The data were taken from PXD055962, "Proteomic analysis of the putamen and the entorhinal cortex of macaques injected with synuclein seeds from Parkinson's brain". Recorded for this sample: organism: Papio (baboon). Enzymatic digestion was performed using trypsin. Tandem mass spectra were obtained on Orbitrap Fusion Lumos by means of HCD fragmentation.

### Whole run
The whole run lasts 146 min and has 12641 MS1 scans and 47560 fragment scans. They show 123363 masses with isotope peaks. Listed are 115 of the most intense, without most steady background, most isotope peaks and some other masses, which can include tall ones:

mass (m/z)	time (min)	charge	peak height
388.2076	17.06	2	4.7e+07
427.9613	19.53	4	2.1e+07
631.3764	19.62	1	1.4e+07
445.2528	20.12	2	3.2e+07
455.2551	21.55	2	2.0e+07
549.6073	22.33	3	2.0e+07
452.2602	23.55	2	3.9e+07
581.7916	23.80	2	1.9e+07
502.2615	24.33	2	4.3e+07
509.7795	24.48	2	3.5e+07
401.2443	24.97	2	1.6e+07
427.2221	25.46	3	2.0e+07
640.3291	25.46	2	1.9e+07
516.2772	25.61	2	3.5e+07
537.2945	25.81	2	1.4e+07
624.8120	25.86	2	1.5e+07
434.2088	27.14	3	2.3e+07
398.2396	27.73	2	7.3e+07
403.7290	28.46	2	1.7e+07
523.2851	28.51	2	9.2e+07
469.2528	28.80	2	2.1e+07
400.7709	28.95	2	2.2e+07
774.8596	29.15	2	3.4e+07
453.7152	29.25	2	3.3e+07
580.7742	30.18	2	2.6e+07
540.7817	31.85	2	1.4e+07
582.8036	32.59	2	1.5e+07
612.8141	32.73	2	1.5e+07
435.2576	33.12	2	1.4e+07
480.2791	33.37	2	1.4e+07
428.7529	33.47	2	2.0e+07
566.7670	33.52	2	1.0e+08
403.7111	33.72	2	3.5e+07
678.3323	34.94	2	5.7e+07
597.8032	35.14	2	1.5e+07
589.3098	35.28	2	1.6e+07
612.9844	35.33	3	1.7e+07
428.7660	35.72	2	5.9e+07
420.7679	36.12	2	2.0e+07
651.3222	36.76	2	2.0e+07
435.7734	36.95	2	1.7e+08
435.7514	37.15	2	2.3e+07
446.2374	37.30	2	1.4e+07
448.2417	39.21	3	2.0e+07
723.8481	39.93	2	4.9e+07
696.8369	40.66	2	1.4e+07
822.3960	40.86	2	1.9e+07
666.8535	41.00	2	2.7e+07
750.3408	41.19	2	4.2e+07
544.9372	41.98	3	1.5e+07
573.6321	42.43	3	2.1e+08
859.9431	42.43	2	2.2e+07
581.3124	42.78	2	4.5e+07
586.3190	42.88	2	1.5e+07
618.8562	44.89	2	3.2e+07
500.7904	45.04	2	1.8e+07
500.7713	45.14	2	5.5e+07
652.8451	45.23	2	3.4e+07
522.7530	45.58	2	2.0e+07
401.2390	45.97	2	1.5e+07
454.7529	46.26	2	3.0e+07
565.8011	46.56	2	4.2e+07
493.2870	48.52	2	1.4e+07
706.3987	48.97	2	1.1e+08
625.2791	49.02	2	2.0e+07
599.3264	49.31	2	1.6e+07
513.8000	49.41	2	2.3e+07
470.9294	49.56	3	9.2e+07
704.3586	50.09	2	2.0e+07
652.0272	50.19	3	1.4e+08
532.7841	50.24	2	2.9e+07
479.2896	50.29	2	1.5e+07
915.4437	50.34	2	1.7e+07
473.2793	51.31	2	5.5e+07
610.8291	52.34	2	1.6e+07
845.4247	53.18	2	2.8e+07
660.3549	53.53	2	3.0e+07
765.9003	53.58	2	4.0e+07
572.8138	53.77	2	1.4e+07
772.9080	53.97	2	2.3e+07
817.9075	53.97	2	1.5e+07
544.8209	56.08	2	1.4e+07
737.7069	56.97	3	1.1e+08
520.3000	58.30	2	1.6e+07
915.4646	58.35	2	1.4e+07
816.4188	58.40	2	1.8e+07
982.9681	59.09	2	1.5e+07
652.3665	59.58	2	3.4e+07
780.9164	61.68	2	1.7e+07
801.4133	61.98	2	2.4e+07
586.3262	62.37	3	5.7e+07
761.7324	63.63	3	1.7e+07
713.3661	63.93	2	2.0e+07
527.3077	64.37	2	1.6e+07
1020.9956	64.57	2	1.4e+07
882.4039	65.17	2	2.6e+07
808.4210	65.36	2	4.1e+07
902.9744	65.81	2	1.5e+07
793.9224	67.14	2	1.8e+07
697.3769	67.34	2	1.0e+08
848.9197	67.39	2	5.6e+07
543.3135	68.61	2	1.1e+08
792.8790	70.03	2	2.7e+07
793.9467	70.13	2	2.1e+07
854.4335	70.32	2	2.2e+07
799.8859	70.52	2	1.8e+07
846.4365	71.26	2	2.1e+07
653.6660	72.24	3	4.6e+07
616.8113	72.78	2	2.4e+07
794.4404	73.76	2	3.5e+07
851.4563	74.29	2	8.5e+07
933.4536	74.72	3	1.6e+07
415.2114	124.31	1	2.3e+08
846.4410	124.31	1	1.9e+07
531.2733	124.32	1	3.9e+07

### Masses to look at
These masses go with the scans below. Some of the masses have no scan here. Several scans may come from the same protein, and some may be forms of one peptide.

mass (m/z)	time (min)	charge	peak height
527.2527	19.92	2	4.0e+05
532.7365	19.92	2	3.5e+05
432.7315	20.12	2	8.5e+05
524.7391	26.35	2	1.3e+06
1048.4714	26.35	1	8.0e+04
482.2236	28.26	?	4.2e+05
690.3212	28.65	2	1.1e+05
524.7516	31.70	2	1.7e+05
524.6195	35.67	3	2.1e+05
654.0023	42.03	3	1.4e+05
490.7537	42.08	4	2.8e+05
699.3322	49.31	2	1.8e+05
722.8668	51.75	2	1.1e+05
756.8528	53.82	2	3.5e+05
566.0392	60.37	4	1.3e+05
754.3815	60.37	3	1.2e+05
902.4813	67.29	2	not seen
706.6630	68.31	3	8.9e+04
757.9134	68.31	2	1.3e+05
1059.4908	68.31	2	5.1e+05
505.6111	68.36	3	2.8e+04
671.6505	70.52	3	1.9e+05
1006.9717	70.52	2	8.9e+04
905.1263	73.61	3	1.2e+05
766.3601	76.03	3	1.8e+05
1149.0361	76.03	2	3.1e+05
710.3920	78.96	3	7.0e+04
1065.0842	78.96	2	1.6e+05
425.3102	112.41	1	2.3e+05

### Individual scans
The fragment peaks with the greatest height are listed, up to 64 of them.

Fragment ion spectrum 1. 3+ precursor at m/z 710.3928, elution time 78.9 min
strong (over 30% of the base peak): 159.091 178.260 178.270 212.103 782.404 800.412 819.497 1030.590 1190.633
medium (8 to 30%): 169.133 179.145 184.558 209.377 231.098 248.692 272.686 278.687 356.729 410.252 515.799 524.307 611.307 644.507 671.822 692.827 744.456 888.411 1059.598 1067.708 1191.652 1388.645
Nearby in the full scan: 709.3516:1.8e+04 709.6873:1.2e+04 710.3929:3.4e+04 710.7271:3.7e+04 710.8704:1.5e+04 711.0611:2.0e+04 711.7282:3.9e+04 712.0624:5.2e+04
Matches:
* TPVVSSQTWLPNPVVYITK | weak
From: NADH dehydrogenase [ubiquinone] 1 beta subcomplex subunit 10 (NDUFB10, A0A096NKY8, Papio anubis), if the peptide is right
Marked peaks: 524.307: y4; 819.497: y7; 410.252: y7^2+; 1030.590: y9; 515.799: y9^2+; 800.412: b8; 782.404: b8-18; 159.091: W immonium

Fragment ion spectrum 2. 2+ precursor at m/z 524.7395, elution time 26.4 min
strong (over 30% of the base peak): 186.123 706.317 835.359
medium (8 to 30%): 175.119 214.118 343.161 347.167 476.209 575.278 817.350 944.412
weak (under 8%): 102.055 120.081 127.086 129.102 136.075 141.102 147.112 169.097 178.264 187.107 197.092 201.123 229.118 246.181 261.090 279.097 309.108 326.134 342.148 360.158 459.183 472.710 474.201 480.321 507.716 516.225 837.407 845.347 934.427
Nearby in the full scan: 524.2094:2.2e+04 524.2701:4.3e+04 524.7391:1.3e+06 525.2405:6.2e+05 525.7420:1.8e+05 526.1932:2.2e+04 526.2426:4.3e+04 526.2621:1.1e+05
Matches:
* NVEMVEGDR | very strong
From: hexokinase (HK1, A0A096P4Z4, Papio anubis)
Marked peaks: 175.119: y1; 347.167: y3; 476.209: y4; 575.278: y5; 706.317: y6; 835.359: y7; 934.427: y8; 214.118: b2; 343.161: b3; 474.201: b4; 459.183: y4-17; 817.350: y7-18; 197.092: b2-17; 326.134: b3-17; 186.123: a2; 516.225: p-17^2+; 201.123: internal-VE-28; 229.118: internal-VE; 261.090: internal-EM; 342.148: internal-VEM-18; 360.158: internal-VEM; 102.055: E immonium

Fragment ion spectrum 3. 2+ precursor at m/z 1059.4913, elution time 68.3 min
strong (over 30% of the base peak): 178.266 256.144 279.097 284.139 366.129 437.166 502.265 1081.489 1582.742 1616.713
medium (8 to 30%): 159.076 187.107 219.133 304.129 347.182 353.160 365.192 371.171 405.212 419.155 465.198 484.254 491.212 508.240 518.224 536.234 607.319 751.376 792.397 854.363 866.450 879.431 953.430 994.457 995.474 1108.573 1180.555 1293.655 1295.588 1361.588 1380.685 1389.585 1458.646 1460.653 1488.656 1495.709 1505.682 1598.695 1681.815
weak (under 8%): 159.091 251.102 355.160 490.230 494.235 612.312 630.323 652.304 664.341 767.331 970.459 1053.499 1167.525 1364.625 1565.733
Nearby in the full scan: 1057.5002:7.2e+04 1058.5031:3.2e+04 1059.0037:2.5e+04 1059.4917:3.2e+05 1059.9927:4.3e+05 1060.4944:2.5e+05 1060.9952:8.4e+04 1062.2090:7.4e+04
Matches:
* ASYDVSDSGQLEHVQPWSI | very strong
From: ATP-dependent 6-phosphofructokinase (PFKP, A0A8I5MY08, Papio anubis)
Marked peaks: 219.133: y2; 405.212: y3; 502.265: y4; 630.323: y5; 866.450: y7; 1108.573: y9; 1293.655: y11; 1380.685: y12; 1495.709: y13; 1582.742: y14; 1681.815: y15; 159.076: b2; 437.166: b4; 536.234: b5; 1389.585: b13; 1488.656: b14; 1616.713: b15; 484.254: y4-18; 612.312: y5-18; 1565.733: y14-17; 304.129: b3-18; 419.155: b4-18; 518.224: b5-18; 1598.695: b15-18; 508.240: a5; 1361.588: a13; 1460.653: a14; 187.107: internal-VS; 251.102: internal-SY; 256.144: internal-PW-28; 279.097: internal-YD; 284.139: internal-PW; 353.160: internal-PWS-18; 365.192: internal-HVQ; 366.129: internal-SYD; 371.171: internal-PWS; 465.198: internal-SYDV; 494.235: internal-EHVQ; 159.091: W immonium

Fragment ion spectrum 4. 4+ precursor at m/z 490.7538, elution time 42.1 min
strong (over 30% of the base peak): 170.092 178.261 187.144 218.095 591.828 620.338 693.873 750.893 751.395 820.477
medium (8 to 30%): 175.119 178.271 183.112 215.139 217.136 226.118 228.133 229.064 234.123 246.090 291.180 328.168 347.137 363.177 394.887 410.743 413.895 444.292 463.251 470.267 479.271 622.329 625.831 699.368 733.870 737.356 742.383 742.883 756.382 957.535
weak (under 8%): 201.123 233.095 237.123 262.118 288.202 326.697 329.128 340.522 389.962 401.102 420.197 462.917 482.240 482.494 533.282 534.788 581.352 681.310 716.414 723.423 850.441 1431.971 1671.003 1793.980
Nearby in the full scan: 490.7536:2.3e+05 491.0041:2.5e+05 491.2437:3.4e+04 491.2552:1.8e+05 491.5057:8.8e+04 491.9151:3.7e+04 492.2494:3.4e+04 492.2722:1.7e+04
Matches:
* NMTLNFGPQHPAAHGVLR | very strong
From: NADH dehydrogenase [ubiquinone] iron-sulfur protein 2, mitochondrial (NDUFS2, A0A096NQK6, Papio anubis)
Marked peaks: 175.119: y1; 288.202: y2; 444.292: y4; 581.352: y5; 291.180: y5^2+; 326.697: y6^2+; 723.423: y7; 820.477: y8; 410.743: y8^2+; 957.535: y9; 479.271: y9^2+; 591.828: y11^2+; 394.887: y11^3+; 620.338: y12^2+; 413.895: y12^3+; 693.873: y13^2+; 462.917: y13^3+; 750.893: y14^2+; 246.090: b2; 347.137: b3; 534.788: y10-17^2+; 742.383: y14-17^2+; 229.064: b2-17; 329.128: b3-18; 218.095: a2; 187.144: internal-TL-28; 215.139: internal-TL; 226.118: internal-PQ; 228.133: internal-LN; 233.095: internal-MT; 234.123: internal-NF-28; 262.118: internal-NF; 363.177: internal-PQH; 420.197: internal-GPQH; 533.282: internal-PAAHGV; 463.251: y13^3+ iso1; 742.883: y14-17^2+ iso1; 751.395: y14^2+ iso1

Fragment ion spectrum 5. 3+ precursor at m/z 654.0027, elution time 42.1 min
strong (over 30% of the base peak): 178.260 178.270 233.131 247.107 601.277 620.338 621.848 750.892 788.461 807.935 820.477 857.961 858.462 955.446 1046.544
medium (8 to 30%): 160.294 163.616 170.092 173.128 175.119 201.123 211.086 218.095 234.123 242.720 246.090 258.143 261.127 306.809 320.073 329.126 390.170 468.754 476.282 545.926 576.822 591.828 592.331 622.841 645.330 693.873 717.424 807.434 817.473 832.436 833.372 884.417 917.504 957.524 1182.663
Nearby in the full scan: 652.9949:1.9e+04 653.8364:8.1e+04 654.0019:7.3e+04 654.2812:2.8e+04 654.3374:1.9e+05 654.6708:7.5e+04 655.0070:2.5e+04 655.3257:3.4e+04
Same neutral mass as scan 4, at another charge and at about the same time. Recurring here: scan 4's b2, y1, y8, y11^2+, y12^2+, y13^2+ and y14^2+.
Matches:
* NMTLNFGPQHPAAHGVLR | very strong
From: NADH dehydrogenase [ubiquinone] iron-sulfur protein 2, mitochondrial (NDUFS2, A0A096NQK6, Papio anubis)
Marked peaks: 175.119: y1; 820.477: y8; 591.828: y11^2+; 620.338: y12^2+; 693.873: y13^2+; 750.892: y14^2+; 807.434: y15^2+; 857.961: y16^2+; 246.090: b2; 329.126: b3-18; 218.095: a2; 592.331: y11^2+ iso1; 807.935: y15^2+ iso1; 858.462: y16^2+ iso1

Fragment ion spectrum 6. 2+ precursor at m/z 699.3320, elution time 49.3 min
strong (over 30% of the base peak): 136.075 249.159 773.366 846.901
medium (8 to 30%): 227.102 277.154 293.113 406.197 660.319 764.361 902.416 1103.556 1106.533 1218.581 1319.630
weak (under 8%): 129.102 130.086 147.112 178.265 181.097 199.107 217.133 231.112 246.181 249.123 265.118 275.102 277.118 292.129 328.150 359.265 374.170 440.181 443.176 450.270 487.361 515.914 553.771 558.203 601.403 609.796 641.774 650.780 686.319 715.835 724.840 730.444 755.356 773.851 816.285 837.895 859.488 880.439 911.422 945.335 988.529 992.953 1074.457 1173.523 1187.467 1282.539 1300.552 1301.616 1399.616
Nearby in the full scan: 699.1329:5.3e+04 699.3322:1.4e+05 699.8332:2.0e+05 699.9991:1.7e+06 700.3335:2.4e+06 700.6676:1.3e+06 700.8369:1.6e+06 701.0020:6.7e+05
Matches:
* YQPESDIDGFVK | strong
From: Solute carrier family 7 member 14 (SLC7A14, A0A096N7Z7, Papio anubis)
Marked peaks: 147.112: y1; 246.181: y2; 450.270: y4; 880.439: y8; 1106.533: y10; 553.771: y10^2+; 292.129: b2; 129.102: y1-18; 130.086: y1-17; 275.102: b2-17; 136.075: Y immonium
Likely co-fragmented peptide: IYEFPETDDEEENKLVK [z=3] - 277.154: b2; 359.265: y3; 406.197: b3; 487.361: y4; 601.403: y5; 730.444: y6; 859.488: y7; 988.529: y8; 1103.556: y9; 1218.581: y10; 1319.630: y11

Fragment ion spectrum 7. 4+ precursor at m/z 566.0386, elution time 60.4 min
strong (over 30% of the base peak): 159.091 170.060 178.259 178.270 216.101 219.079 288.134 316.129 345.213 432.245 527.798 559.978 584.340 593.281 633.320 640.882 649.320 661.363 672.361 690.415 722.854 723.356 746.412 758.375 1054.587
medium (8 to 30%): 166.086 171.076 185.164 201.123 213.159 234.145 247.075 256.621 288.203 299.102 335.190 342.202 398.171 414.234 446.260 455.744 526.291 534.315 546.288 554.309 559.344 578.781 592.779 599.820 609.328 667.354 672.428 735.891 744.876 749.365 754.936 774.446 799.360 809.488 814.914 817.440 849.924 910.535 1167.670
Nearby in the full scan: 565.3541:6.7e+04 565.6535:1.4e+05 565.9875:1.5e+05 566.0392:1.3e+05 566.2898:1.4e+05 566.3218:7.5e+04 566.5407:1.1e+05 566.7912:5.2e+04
Matches:
* DMASFHERPIIFALSNPTSK | very strong
From: Malic enzyme (ME3, A0A096MYA2, Papio anubis)
Marked peaks: 234.145: y2; 335.190: y3; 432.245: y4; 546.288: y5; 633.320: y6; 817.440: y8; 672.361: y18^3+; 247.075: b2; 592.779: b10^2+; 649.320: b11^2+; 722.854: b12^2+; 758.375: b13^2+; 814.914: b14^2+; 414.234: y4-18; 749.365: b13-18^2+; 849.924: b15-17^2+; 219.079: a2; 723.356: b12^2+ iso1
Likely co-fragmented peptide: WEVLIGSTHILTPTK [z=3] - 316.129: b2; 345.213: y3; 446.260: y4; 559.344: y5; 672.428: y6; 809.488: y7; 910.535: y8; 1054.587: y10; 1167.670: y11

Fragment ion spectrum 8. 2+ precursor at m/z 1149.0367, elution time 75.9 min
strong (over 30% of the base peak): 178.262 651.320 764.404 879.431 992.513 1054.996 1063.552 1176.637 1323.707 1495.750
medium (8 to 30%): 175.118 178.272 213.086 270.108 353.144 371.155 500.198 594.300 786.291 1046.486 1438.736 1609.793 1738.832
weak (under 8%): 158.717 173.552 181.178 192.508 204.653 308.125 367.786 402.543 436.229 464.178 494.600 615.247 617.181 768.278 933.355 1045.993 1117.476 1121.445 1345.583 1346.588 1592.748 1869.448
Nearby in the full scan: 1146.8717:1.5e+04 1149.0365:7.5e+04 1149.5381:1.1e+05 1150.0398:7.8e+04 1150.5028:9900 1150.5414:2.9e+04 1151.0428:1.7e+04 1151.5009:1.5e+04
Matches:
* STPDGTENGDFLALDLGGTNFR | very strong
From: hexokinase (HK1, A0A096P4Z4, Papio anubis)
Marked peaks: 175.118: y1; 436.229: y3; 594.300: y5; 651.320: y6; 764.404: y7; 879.431: y8; 992.513: y9; 1063.552: y10; 1176.637: y11; 1323.707: y12; 1438.736: y13; 1495.750: y14; 1609.793: y15; 1738.832: y16; 1054.996: y20^2+; 1121.445: b11; 1045.993: y20-18^2+; 1046.486: y20-17^2+; 213.086: internal-PD; 270.108: internal-PDG; 371.155: internal-TPDG; 500.198: internal-PDGTE

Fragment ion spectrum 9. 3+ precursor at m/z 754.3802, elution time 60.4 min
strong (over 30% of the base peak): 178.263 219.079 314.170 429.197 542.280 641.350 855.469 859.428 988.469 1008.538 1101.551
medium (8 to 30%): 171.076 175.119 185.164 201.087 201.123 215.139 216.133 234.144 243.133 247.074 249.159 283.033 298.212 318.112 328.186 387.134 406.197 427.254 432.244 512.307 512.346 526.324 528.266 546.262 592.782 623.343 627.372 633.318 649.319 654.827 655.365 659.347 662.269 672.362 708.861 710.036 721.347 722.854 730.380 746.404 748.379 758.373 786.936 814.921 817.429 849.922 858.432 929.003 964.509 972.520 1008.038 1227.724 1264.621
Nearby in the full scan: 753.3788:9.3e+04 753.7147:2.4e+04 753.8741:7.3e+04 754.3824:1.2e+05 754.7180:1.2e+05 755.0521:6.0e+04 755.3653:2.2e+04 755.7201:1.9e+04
The same neutral mass as scan 7, at another charge and at about the same time. The peaks in common include scan 7's b11^2+, b12^2+, b13^2+, b14^2+, y2, y4, y6 and y18^3+.
Matches:
* DMASFHERPIIFALSNPTSK | very strong
From: Malic enzyme (ME3, A0A096MYA2, Papio anubis)
Marked peaks: 234.144: y2; 432.244: y4; 633.318: y6; 746.404: y7; 964.509: y9; 786.936: y14^2+; 855.469: y15^2+; 929.003: y16^2+; 972.520: y17^2+; 1008.038: y18^2+; 672.362: y18^3+; 247.074: b2; 318.112: b3; 592.782: b10^2+; 649.319: b11^2+; 722.854: b12^2+; 758.373: b13^2+; 814.921: b14^2+; 858.432: b15^2+; 216.133: y2-18; 387.134: b4-18; 849.922: b15-17^2+; 219.079: a2; 748.379: p-18^3+; 1008.538: y18^2+ iso1

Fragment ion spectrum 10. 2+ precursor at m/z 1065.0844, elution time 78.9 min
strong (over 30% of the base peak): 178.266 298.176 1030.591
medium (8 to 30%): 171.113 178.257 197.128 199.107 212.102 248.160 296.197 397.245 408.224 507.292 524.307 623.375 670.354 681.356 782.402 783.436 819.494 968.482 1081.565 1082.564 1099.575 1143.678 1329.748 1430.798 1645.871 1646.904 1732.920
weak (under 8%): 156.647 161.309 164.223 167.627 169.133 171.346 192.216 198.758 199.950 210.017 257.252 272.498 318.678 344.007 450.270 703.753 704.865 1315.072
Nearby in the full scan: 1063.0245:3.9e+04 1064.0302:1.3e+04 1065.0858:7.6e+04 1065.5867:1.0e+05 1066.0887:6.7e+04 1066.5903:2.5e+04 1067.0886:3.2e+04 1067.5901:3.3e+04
Matches:
* TPVVSSQTWLPNPVVYITK | very strong
From: NADH dehydrogenase [ubiquinone] 1 beta subcomplex subunit 10 (NDUFB10, A0A096NKY8, Papio anubis)
Marked peaks: 248.160: y2; 524.307: y4; 623.375: y5; 819.494: y7; 1030.591: y9; 1143.678: y10; 1329.748: y11; 1430.798: y12; 1732.920: y15; 199.107: b2; 298.176: b3; 397.245: b4; 1099.575: b10; 681.356: b7-18; 782.402: b8-18; 968.482: b9-18; 1081.565: b10-18; 171.113: a2; 169.133: internal-PV-28; 197.128: internal-PV; 212.102: internal-PN; 296.197: internal-PVV; 408.224: internal-PNPV; 507.292: internal-PNPVV; 670.354: internal-PNPVVY; 1082.564: b10-18 iso1

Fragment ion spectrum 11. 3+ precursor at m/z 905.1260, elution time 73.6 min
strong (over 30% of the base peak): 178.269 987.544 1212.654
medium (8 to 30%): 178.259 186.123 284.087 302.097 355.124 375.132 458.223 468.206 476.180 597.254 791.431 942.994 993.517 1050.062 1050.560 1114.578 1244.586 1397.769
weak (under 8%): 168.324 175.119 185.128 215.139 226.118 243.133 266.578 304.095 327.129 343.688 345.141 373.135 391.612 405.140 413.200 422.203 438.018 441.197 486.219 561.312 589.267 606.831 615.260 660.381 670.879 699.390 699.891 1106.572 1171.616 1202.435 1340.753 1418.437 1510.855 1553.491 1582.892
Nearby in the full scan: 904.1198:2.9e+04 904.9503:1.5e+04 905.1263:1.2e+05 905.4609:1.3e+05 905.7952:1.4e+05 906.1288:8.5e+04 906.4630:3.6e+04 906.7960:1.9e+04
Matches:
* EGDALELTC(+57.02)E(+14.02)AIGKPQPVMVTWVR | strong
From: Cell adhesion molecule 1 (CADM1, A0A2I3MCR9, Papio anubis)
Marked peaks: 175.119: y1; 561.312: y4; 660.381: y5; 987.544: y8; 1212.654: y10; 606.831: y10^2+; 1340.753: y11; 670.879: y11^2+; 1397.769: y12; 699.390: y12^2+; 1510.855: y13; 942.994: y16^2+; 993.517: y17^2+; 1050.062: y18^2+; 1114.578: y19^2+; 302.097: b3; 373.135: b4; 486.219: b5; 615.260: b6; 284.087: b3-18; 355.124: b4-18; 468.206: b5-18; 597.254: b6-18; 345.141: a4; 458.223: a5; 185.128: internal-AL; 186.123: internal-GK; 215.139: internal-LT; 226.118: internal-PQ; 243.133: internal-LE; 304.095: internal-C(+57.02)E(+14.02); 375.132: internal-C(+57.02)E(+14.02)A; 405.140: internal-TC(+57.02)E(+14.02); 476.180: internal-TC(+57.02)E(+14.02)A; 699.891: y12^2+ iso1; 1050.560: y18^2+ iso1

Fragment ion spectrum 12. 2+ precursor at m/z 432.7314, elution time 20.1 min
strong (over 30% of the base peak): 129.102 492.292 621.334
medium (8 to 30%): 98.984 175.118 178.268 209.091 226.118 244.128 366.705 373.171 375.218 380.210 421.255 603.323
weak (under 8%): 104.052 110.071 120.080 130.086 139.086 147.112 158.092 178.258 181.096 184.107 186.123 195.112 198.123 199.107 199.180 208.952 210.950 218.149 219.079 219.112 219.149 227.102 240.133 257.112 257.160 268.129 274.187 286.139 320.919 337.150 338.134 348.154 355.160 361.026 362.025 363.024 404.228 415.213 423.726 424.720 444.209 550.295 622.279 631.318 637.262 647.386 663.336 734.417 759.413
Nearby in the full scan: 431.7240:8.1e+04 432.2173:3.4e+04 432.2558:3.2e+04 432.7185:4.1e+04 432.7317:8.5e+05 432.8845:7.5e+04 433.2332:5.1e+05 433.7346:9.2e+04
Matches:
* DKEAFVR | very strong
From: Malic enzyme (ME3, A0A096MYA2, Papio anubis)
Marked peaks: 175.118: y1; 274.187: y2; 421.255: y3; 492.292: y4; 621.334: y5; 375.218: y6^2+; 244.128: b2; 373.171: b3; 444.209: b4; 158.092: y1-17; 257.160: y2-17; 404.228: y3-17; 603.323: y5-18; 366.705: y6-17^2+; 226.118: b2-18; 227.102: b2-17; 355.160: b3-18; 423.726: p-18^2+; 219.112: internal-AF; 348.154: internal-EAF; 120.080: F immonium

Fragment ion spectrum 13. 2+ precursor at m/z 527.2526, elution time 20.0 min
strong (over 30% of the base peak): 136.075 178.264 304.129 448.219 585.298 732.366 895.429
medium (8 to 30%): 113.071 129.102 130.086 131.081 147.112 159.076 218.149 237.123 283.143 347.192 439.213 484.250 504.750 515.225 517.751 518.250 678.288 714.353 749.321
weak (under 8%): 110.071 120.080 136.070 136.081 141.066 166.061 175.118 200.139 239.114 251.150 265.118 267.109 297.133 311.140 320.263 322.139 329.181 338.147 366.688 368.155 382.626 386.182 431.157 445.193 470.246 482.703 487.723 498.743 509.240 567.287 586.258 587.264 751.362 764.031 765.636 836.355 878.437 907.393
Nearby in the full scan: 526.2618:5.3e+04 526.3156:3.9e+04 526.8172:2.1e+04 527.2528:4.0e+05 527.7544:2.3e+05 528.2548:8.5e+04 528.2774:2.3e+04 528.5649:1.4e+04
Matches:
* GTYFTHEAK | very strong
From: Cell adhesion molecule 1 (CADM1, A0A2I3MCR9, Papio anubis)
Marked peaks: 147.112: y1; 218.149: y2; 347.192: y3; 484.250: y4; 585.298: y5; 732.366: y6; 366.688: y6^2+; 895.429: y7; 448.219: y7^2+; 498.743: y8^2+; 159.076: b2; 322.139: b3; 836.355: b7; 907.393: b8; 129.102: y1-18; 130.086: y1-17; 200.139: y2-18; 329.181: y3-18; 567.287: y5-18; 714.353: y6-18; 439.213: y7-18^2+; 141.066: b2-18; 304.129: b3-18; 445.193: b8-18^2+; 131.081: a2; 518.250: p-18^2+; 237.123: internal-TY-28; 239.114: internal-TH; 265.118: internal-TY; 267.109: internal-HE; 283.143: internal-YF-28; 311.140: internal-YF; 338.147: internal-HEA; 368.155: internal-THE; 386.182: internal-FTH; 515.225: internal-FTHE; 110.071: H immonium; 120.080: F immonium; 136.075: Y immonium

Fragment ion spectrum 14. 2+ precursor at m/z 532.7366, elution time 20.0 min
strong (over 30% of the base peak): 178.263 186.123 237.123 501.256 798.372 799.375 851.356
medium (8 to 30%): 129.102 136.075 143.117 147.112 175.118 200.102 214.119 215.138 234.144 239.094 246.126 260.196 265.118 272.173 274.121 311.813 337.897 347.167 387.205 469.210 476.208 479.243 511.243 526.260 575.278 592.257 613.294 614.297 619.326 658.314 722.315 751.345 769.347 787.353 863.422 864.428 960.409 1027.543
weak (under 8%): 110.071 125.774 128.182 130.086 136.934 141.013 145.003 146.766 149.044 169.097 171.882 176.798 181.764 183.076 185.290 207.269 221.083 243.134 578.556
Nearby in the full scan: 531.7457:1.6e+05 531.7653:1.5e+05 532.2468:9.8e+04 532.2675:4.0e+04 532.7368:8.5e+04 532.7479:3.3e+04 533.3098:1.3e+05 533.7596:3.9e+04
Relative to scan 2, this peptide measures about 15.99 Da heavier. The peaks in common include scan 2's b2, y1, y3, y4 and y5. Shifted by that mass: scan 2's y6 to 722.315, y7 to 851.356.
Matches:
* NVEM(+15.99)VEGDR | very strong
From: hexokinase (HK1, A0A096P4Z4, Papio anubis)
Marked peaks: 175.118: y1; 347.167: y3; 476.208: y4; 575.278: y5; 722.315: y6; 851.356: y7; 214.119: b2; 658.314: y6-64; 787.353: y7-64; 186.123: a2

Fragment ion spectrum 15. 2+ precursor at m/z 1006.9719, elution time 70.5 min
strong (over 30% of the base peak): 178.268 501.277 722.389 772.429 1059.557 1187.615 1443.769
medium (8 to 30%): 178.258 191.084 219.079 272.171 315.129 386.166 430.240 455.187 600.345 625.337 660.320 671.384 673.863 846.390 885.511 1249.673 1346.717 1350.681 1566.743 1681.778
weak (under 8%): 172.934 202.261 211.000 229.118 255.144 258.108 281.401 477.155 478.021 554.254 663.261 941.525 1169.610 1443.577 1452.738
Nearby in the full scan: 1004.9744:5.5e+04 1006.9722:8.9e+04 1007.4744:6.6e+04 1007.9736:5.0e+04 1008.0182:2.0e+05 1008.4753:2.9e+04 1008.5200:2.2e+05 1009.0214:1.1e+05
Matches:
* SMIDDTYQC(+71.04)LTAVAGTPR | strong
From: Neurochondrin (NCDN, A0A096N7C1, Papio anubis)
Marked peaks: 272.171: y2; 430.240: y4; 501.277: y5; 600.345: y6; 671.384: y7; 772.429: y8; 885.511: y9; 1059.557: y10; 1187.615: y11; 1350.681: y12; 1566.743: y14; 1681.778: y15; 219.079: b2; 663.261: b6; 255.144: y2-17; 1169.610: y11-18; 191.084: a2

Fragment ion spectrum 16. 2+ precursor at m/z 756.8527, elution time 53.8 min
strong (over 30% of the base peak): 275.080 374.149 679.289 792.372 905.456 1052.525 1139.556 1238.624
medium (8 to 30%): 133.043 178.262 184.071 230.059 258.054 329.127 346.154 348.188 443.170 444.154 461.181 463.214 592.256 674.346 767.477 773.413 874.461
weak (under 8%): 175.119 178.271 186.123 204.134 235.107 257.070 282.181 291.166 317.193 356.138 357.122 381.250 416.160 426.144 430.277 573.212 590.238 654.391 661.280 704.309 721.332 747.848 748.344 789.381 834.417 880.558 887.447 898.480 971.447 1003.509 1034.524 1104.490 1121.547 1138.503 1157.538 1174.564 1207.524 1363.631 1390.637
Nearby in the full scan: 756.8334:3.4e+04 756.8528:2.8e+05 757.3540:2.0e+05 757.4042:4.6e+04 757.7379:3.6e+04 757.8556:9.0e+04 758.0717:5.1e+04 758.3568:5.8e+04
Matches:
* C(+57.02)NVSFLLSEDGSGK | very strong
From: hexokinase (HK1, A0A096P4Z4, Papio anubis)
Marked peaks: 204.134: y2; 291.166: y3; 348.188: y4; 463.214: y5; 592.256: y6; 679.289: y7; 792.372: y8; 905.456: y9; 1052.525: y10; 1139.556: y11; 1238.624: y12; 275.080: b2; 374.149: b3; 461.181: b4; 721.332: b6; 834.417: b7; 186.123: y2-18; 661.280: y7-18; 887.447: y9-18; 1121.547: y11-18; 257.070: b2-18; 258.054: b2-17; 356.138: b3-18; 357.122: b3-17; 443.170: b4-18; 444.154: b4-17; 590.238: b5-18; 704.309: b6-17; 133.043: a1; 346.154: a3; 747.848: p-18^2+; 748.344: p-17^2+; 235.107: internal-SF

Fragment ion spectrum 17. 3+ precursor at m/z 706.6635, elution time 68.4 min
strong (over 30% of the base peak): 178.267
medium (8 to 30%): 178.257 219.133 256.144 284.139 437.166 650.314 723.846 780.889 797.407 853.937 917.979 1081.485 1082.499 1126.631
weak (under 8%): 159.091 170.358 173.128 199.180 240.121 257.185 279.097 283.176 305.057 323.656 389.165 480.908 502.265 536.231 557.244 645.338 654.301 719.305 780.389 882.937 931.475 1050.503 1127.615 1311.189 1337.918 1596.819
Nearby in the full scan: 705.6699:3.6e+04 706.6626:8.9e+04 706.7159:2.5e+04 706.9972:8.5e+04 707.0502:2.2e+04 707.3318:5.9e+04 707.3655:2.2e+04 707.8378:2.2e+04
Same neutral mass as scan 3, in a different charge state and at about the same time. Recurring here: scan 3's b4, b5, y2 and y4.
Matches:
* ASYDVSDSGQLEHVQPWSI | weak
From: ATP-dependent 6-phosphofructokinase (PFKP, A0A8I5MY08, Papio anubis), if the peptide is right
Marked peaks: 219.133: y2; 502.265: y4; 437.166: b4; 536.231: b5; 159.091: W immonium

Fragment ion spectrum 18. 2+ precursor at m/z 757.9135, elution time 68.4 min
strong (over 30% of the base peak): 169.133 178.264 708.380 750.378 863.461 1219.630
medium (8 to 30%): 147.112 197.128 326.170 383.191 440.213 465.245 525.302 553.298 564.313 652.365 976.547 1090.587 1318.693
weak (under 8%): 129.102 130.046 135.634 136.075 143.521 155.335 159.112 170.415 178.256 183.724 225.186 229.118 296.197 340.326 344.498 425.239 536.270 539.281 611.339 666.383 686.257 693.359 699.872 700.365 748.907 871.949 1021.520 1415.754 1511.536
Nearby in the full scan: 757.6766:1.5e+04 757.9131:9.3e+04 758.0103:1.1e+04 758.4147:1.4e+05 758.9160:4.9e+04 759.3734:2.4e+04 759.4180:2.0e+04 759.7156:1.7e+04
Matches:
* VPVENILGEVGGGFK | very strong
From: Complex I assembly factor ACAD9, mitochondrial (ACAD9, A0A096N6M0, Papio anubis)
Marked peaks: 147.112: y1; 465.245: y5; 564.313: y6; 693.359: y7; 750.378: y8; 863.461: y9; 976.547: y10; 1090.587: y11; 1219.630: y12; 1318.693: y13; 1415.754: y14; 708.380: y14^2+; 197.128: b2; 296.197: b3; 425.239: b4; 539.281: b5; 652.365: b6; 129.102: y1-18; 699.872: y14-17^2+; 169.133: a2; 748.907: p-18^2+; 229.118: internal-VE; 326.170: internal-PVE; 440.213: internal-PVEN; 553.298: internal-PVENI; 666.383: internal-PVENIL

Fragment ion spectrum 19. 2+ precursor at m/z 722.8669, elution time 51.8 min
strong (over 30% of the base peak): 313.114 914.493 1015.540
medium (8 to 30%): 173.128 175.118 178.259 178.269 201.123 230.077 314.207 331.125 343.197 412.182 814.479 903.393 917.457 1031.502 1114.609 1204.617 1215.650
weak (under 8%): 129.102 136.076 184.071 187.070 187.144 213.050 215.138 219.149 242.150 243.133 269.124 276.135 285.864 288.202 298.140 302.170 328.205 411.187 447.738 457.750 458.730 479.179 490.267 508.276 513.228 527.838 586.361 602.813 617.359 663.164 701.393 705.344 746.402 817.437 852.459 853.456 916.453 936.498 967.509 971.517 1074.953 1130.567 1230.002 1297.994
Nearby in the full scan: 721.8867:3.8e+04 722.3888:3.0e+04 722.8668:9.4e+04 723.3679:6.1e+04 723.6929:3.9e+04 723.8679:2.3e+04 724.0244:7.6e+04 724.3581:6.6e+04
Matches:
* NDTVTPAELSELR | very strong
From: Phosphatidylinositol 4-kinase alpha (PI4KA, A0A096NS81, Papio anubis)
Marked peaks: 175.118: y1; 288.202: y2; 617.359: y5; 746.402: y6; 817.437: y7; 914.493: y8; 457.750: y8^2+; 1015.540: y9; 508.276: y9^2+; 1114.609: y10; 1215.650: y11; 230.077: b2; 331.125: b3; 213.050: b2-17; 313.114: b3-18; 412.182: b4-18; 513.228: b5-18; 173.128: internal-TV-28; 201.123: internal-TV; 215.138: internal-EL-28; 243.133: internal-EL; 298.140: internal-PAE; 302.170: internal-TVT

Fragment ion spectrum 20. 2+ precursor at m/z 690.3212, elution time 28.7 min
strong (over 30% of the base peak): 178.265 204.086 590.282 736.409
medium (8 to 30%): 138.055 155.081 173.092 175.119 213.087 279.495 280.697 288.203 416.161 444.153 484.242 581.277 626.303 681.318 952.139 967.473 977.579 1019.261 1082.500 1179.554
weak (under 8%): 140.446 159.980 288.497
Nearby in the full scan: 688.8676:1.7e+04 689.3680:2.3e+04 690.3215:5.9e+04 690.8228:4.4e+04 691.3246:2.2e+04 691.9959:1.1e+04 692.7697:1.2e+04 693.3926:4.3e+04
Matches:
* EAPDGC(+71.04)PDHVLR | moderate
From: Neurochondrin (NCDN, A0A096N7C1, Papio anubis), if the peptide is right
Marked peaks: 175.119: y1; 288.203: y2; 736.409: y6; 967.473: y8; 484.242: y8^2+; 1082.500: y9; 1179.554: y10; 590.282: y10^2+; 581.277: y10-18^2+; 173.092: a2; 681.318: p-18^2+; 213.087: internal-PD; 444.153: internal-PDGC(+71.04)

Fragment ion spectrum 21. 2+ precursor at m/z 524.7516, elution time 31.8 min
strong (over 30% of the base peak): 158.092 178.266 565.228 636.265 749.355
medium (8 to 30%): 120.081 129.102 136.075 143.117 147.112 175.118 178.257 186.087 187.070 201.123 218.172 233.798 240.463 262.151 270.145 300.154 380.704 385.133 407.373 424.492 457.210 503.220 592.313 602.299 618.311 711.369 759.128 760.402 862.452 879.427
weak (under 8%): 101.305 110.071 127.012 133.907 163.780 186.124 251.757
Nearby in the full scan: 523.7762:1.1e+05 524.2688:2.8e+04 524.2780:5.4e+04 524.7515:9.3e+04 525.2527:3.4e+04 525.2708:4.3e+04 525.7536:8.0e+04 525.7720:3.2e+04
Matches:
* EGILADC(+71.04)EK | moderate
From: Solute carrier family 7 member 14 (SLC7A14, A0A096N7Z7, Papio anubis), if the peptide is right
Marked peaks: 147.112: y1; 565.228: y4; 636.265: y5; 749.355: y6; 187.070: b2; 300.154: b3; 129.102: y1-18

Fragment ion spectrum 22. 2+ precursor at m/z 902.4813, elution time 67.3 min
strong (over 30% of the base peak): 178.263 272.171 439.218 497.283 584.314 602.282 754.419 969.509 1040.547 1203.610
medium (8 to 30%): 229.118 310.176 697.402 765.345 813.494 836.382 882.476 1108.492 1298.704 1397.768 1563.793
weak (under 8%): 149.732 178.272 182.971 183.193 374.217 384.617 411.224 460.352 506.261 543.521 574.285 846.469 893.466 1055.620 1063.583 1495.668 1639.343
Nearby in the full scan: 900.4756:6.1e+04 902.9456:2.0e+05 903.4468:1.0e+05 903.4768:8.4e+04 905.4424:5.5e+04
Matches:
* DYKVDQEIVNIIQAR | strong
From: NADH dehydrogenase [ubiquinone] 1 beta subcomplex subunit 10 (NDUFB10, A0A096NKY8, Papio anubis)
Marked peaks: 374.217: y3; 813.494: y7; 1055.620: y9; 1298.704: y11; 1397.768: y12; 506.261: b4; 697.402: y6-17

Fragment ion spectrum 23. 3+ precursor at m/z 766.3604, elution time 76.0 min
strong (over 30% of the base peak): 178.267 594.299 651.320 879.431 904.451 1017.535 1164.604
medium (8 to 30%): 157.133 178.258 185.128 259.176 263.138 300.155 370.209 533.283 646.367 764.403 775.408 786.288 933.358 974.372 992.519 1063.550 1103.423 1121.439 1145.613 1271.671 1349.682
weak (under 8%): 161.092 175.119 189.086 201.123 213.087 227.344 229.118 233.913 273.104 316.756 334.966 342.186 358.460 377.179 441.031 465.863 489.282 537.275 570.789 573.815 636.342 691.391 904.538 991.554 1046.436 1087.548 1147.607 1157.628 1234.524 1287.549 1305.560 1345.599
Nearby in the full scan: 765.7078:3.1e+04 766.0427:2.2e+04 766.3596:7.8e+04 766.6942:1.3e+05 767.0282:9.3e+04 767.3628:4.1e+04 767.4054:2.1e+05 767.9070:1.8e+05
Same neutral mass as scan 8, at another charge and at about the same time. Shared peaks include that scan's b11, y1, y5, y6, y7, y8, y9 and y10.
Matches:
* STPDGTENGDFLALDLGGTNFR | very strong
From: hexokinase (HK1, A0A096P4Z4, Papio anubis)
Marked peaks: 175.119: y1; 537.275: y4; 594.299: y5; 651.320: y6; 764.403: y7; 879.431: y8; 992.519: y9; 1063.550: y10; 189.086: b2; 974.372: b10; 1121.439: b11; 1234.524: b12; 1305.560: b13; 1103.423: b11-18; 1287.549: b13-18; 161.092: a2; 300.155: internal-ALD

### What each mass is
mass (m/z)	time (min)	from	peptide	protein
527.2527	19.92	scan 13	GTYFTHEAK	CADM1
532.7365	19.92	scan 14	NVEM(+15.99)VEGDR	HK1
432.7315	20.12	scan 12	DKEAFVR	ME3
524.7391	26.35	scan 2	NVEMVEGDR	HK1
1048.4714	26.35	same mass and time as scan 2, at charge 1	NVEMVEGDR	HK1
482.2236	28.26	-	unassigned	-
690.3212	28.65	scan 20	EAPDGC(+71.04)PDHVLR (uncertain)	NCDN, if the peptide is right
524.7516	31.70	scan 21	EGILADC(+71.04)EK (uncertain)	SLC7A14, if the peptide is right
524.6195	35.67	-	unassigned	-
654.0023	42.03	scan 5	NMTLNFGPQHPAAHGVLR	NDUFS2
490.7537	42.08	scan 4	NMTLNFGPQHPAAHGVLR	NDUFS2
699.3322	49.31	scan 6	YQPESDIDGFVK	SLC7A14
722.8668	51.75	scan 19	NDTVTPAELSELR	PI4KA
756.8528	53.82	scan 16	C(+57.02)NVSFLLSEDGSGK	HK1
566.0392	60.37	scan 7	DMASFHERPIIFALSNPTSK	ME3
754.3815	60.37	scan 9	DMASFHERPIIFALSNPTSK	ME3
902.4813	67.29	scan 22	DYKVDQEIVNIIQAR	NDUFB10
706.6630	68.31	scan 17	ASYDVSDSGQLEHVQPWSI (uncertain)	PFKP, if the peptide is right
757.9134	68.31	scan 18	VPVENILGEVGGGFK	ACAD9
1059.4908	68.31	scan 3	ASYDVSDSGQLEHVQPWSI	PFKP
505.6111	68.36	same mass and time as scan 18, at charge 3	VPVENILGEVGGGFK	ACAD9
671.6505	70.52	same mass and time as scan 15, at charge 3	SMIDDTYQC(+71.04)LTAVAGTPR	NCDN
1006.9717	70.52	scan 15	SMIDDTYQC(+71.04)LTAVAGTPR	NCDN
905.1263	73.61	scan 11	EGDALELTC(+57.02)E(+14.02)AIGKPQPVMVTWVR	CADM1
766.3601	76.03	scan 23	STPDGTENGDFLALDLGGTNFR	HK1
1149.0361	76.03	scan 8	STPDGTENGDFLALDLGGTNFR	HK1
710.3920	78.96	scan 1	TPVVSSQTWLPNPVVYITK (uncertain)	NDUFB10, if the peptide is right
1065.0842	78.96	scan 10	TPVVSSQTWLPNPVVYITK	NDUFB10
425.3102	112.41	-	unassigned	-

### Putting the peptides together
- Scans 2, 8, 14, 16 and 23: 3 peptides of hexokinase (HK1, A0A096P4Z4, Papio anubis). These scans cover residues 518-539, 692-700 and 886-899 of its 917 residues.
- Scans 7, 9 and 12: 2 peptides of Malic enzyme (ME3, A0A096MYA2, Papio anubis). These scans cover residues 465-484 and 607-613 of its 641 residues.
- Scans 10 and 22: 2 peptides of NADH dehydrogenase [ubiquinone] 1 beta subcomplex subunit 10 (NDUFB10, A0A096NKY8, Papio anubis). These scans cover residues 17-35 and 95-109 of its 178 residues. Scan 1 may belong here too.
- Scans 11 and 13: 2 peptides of Cell adhesion molecule 1 (CADM1, A0A2I3MCR9, Papio anubis). These scans cover residues 262-285 and 379-387 of its 417 residues.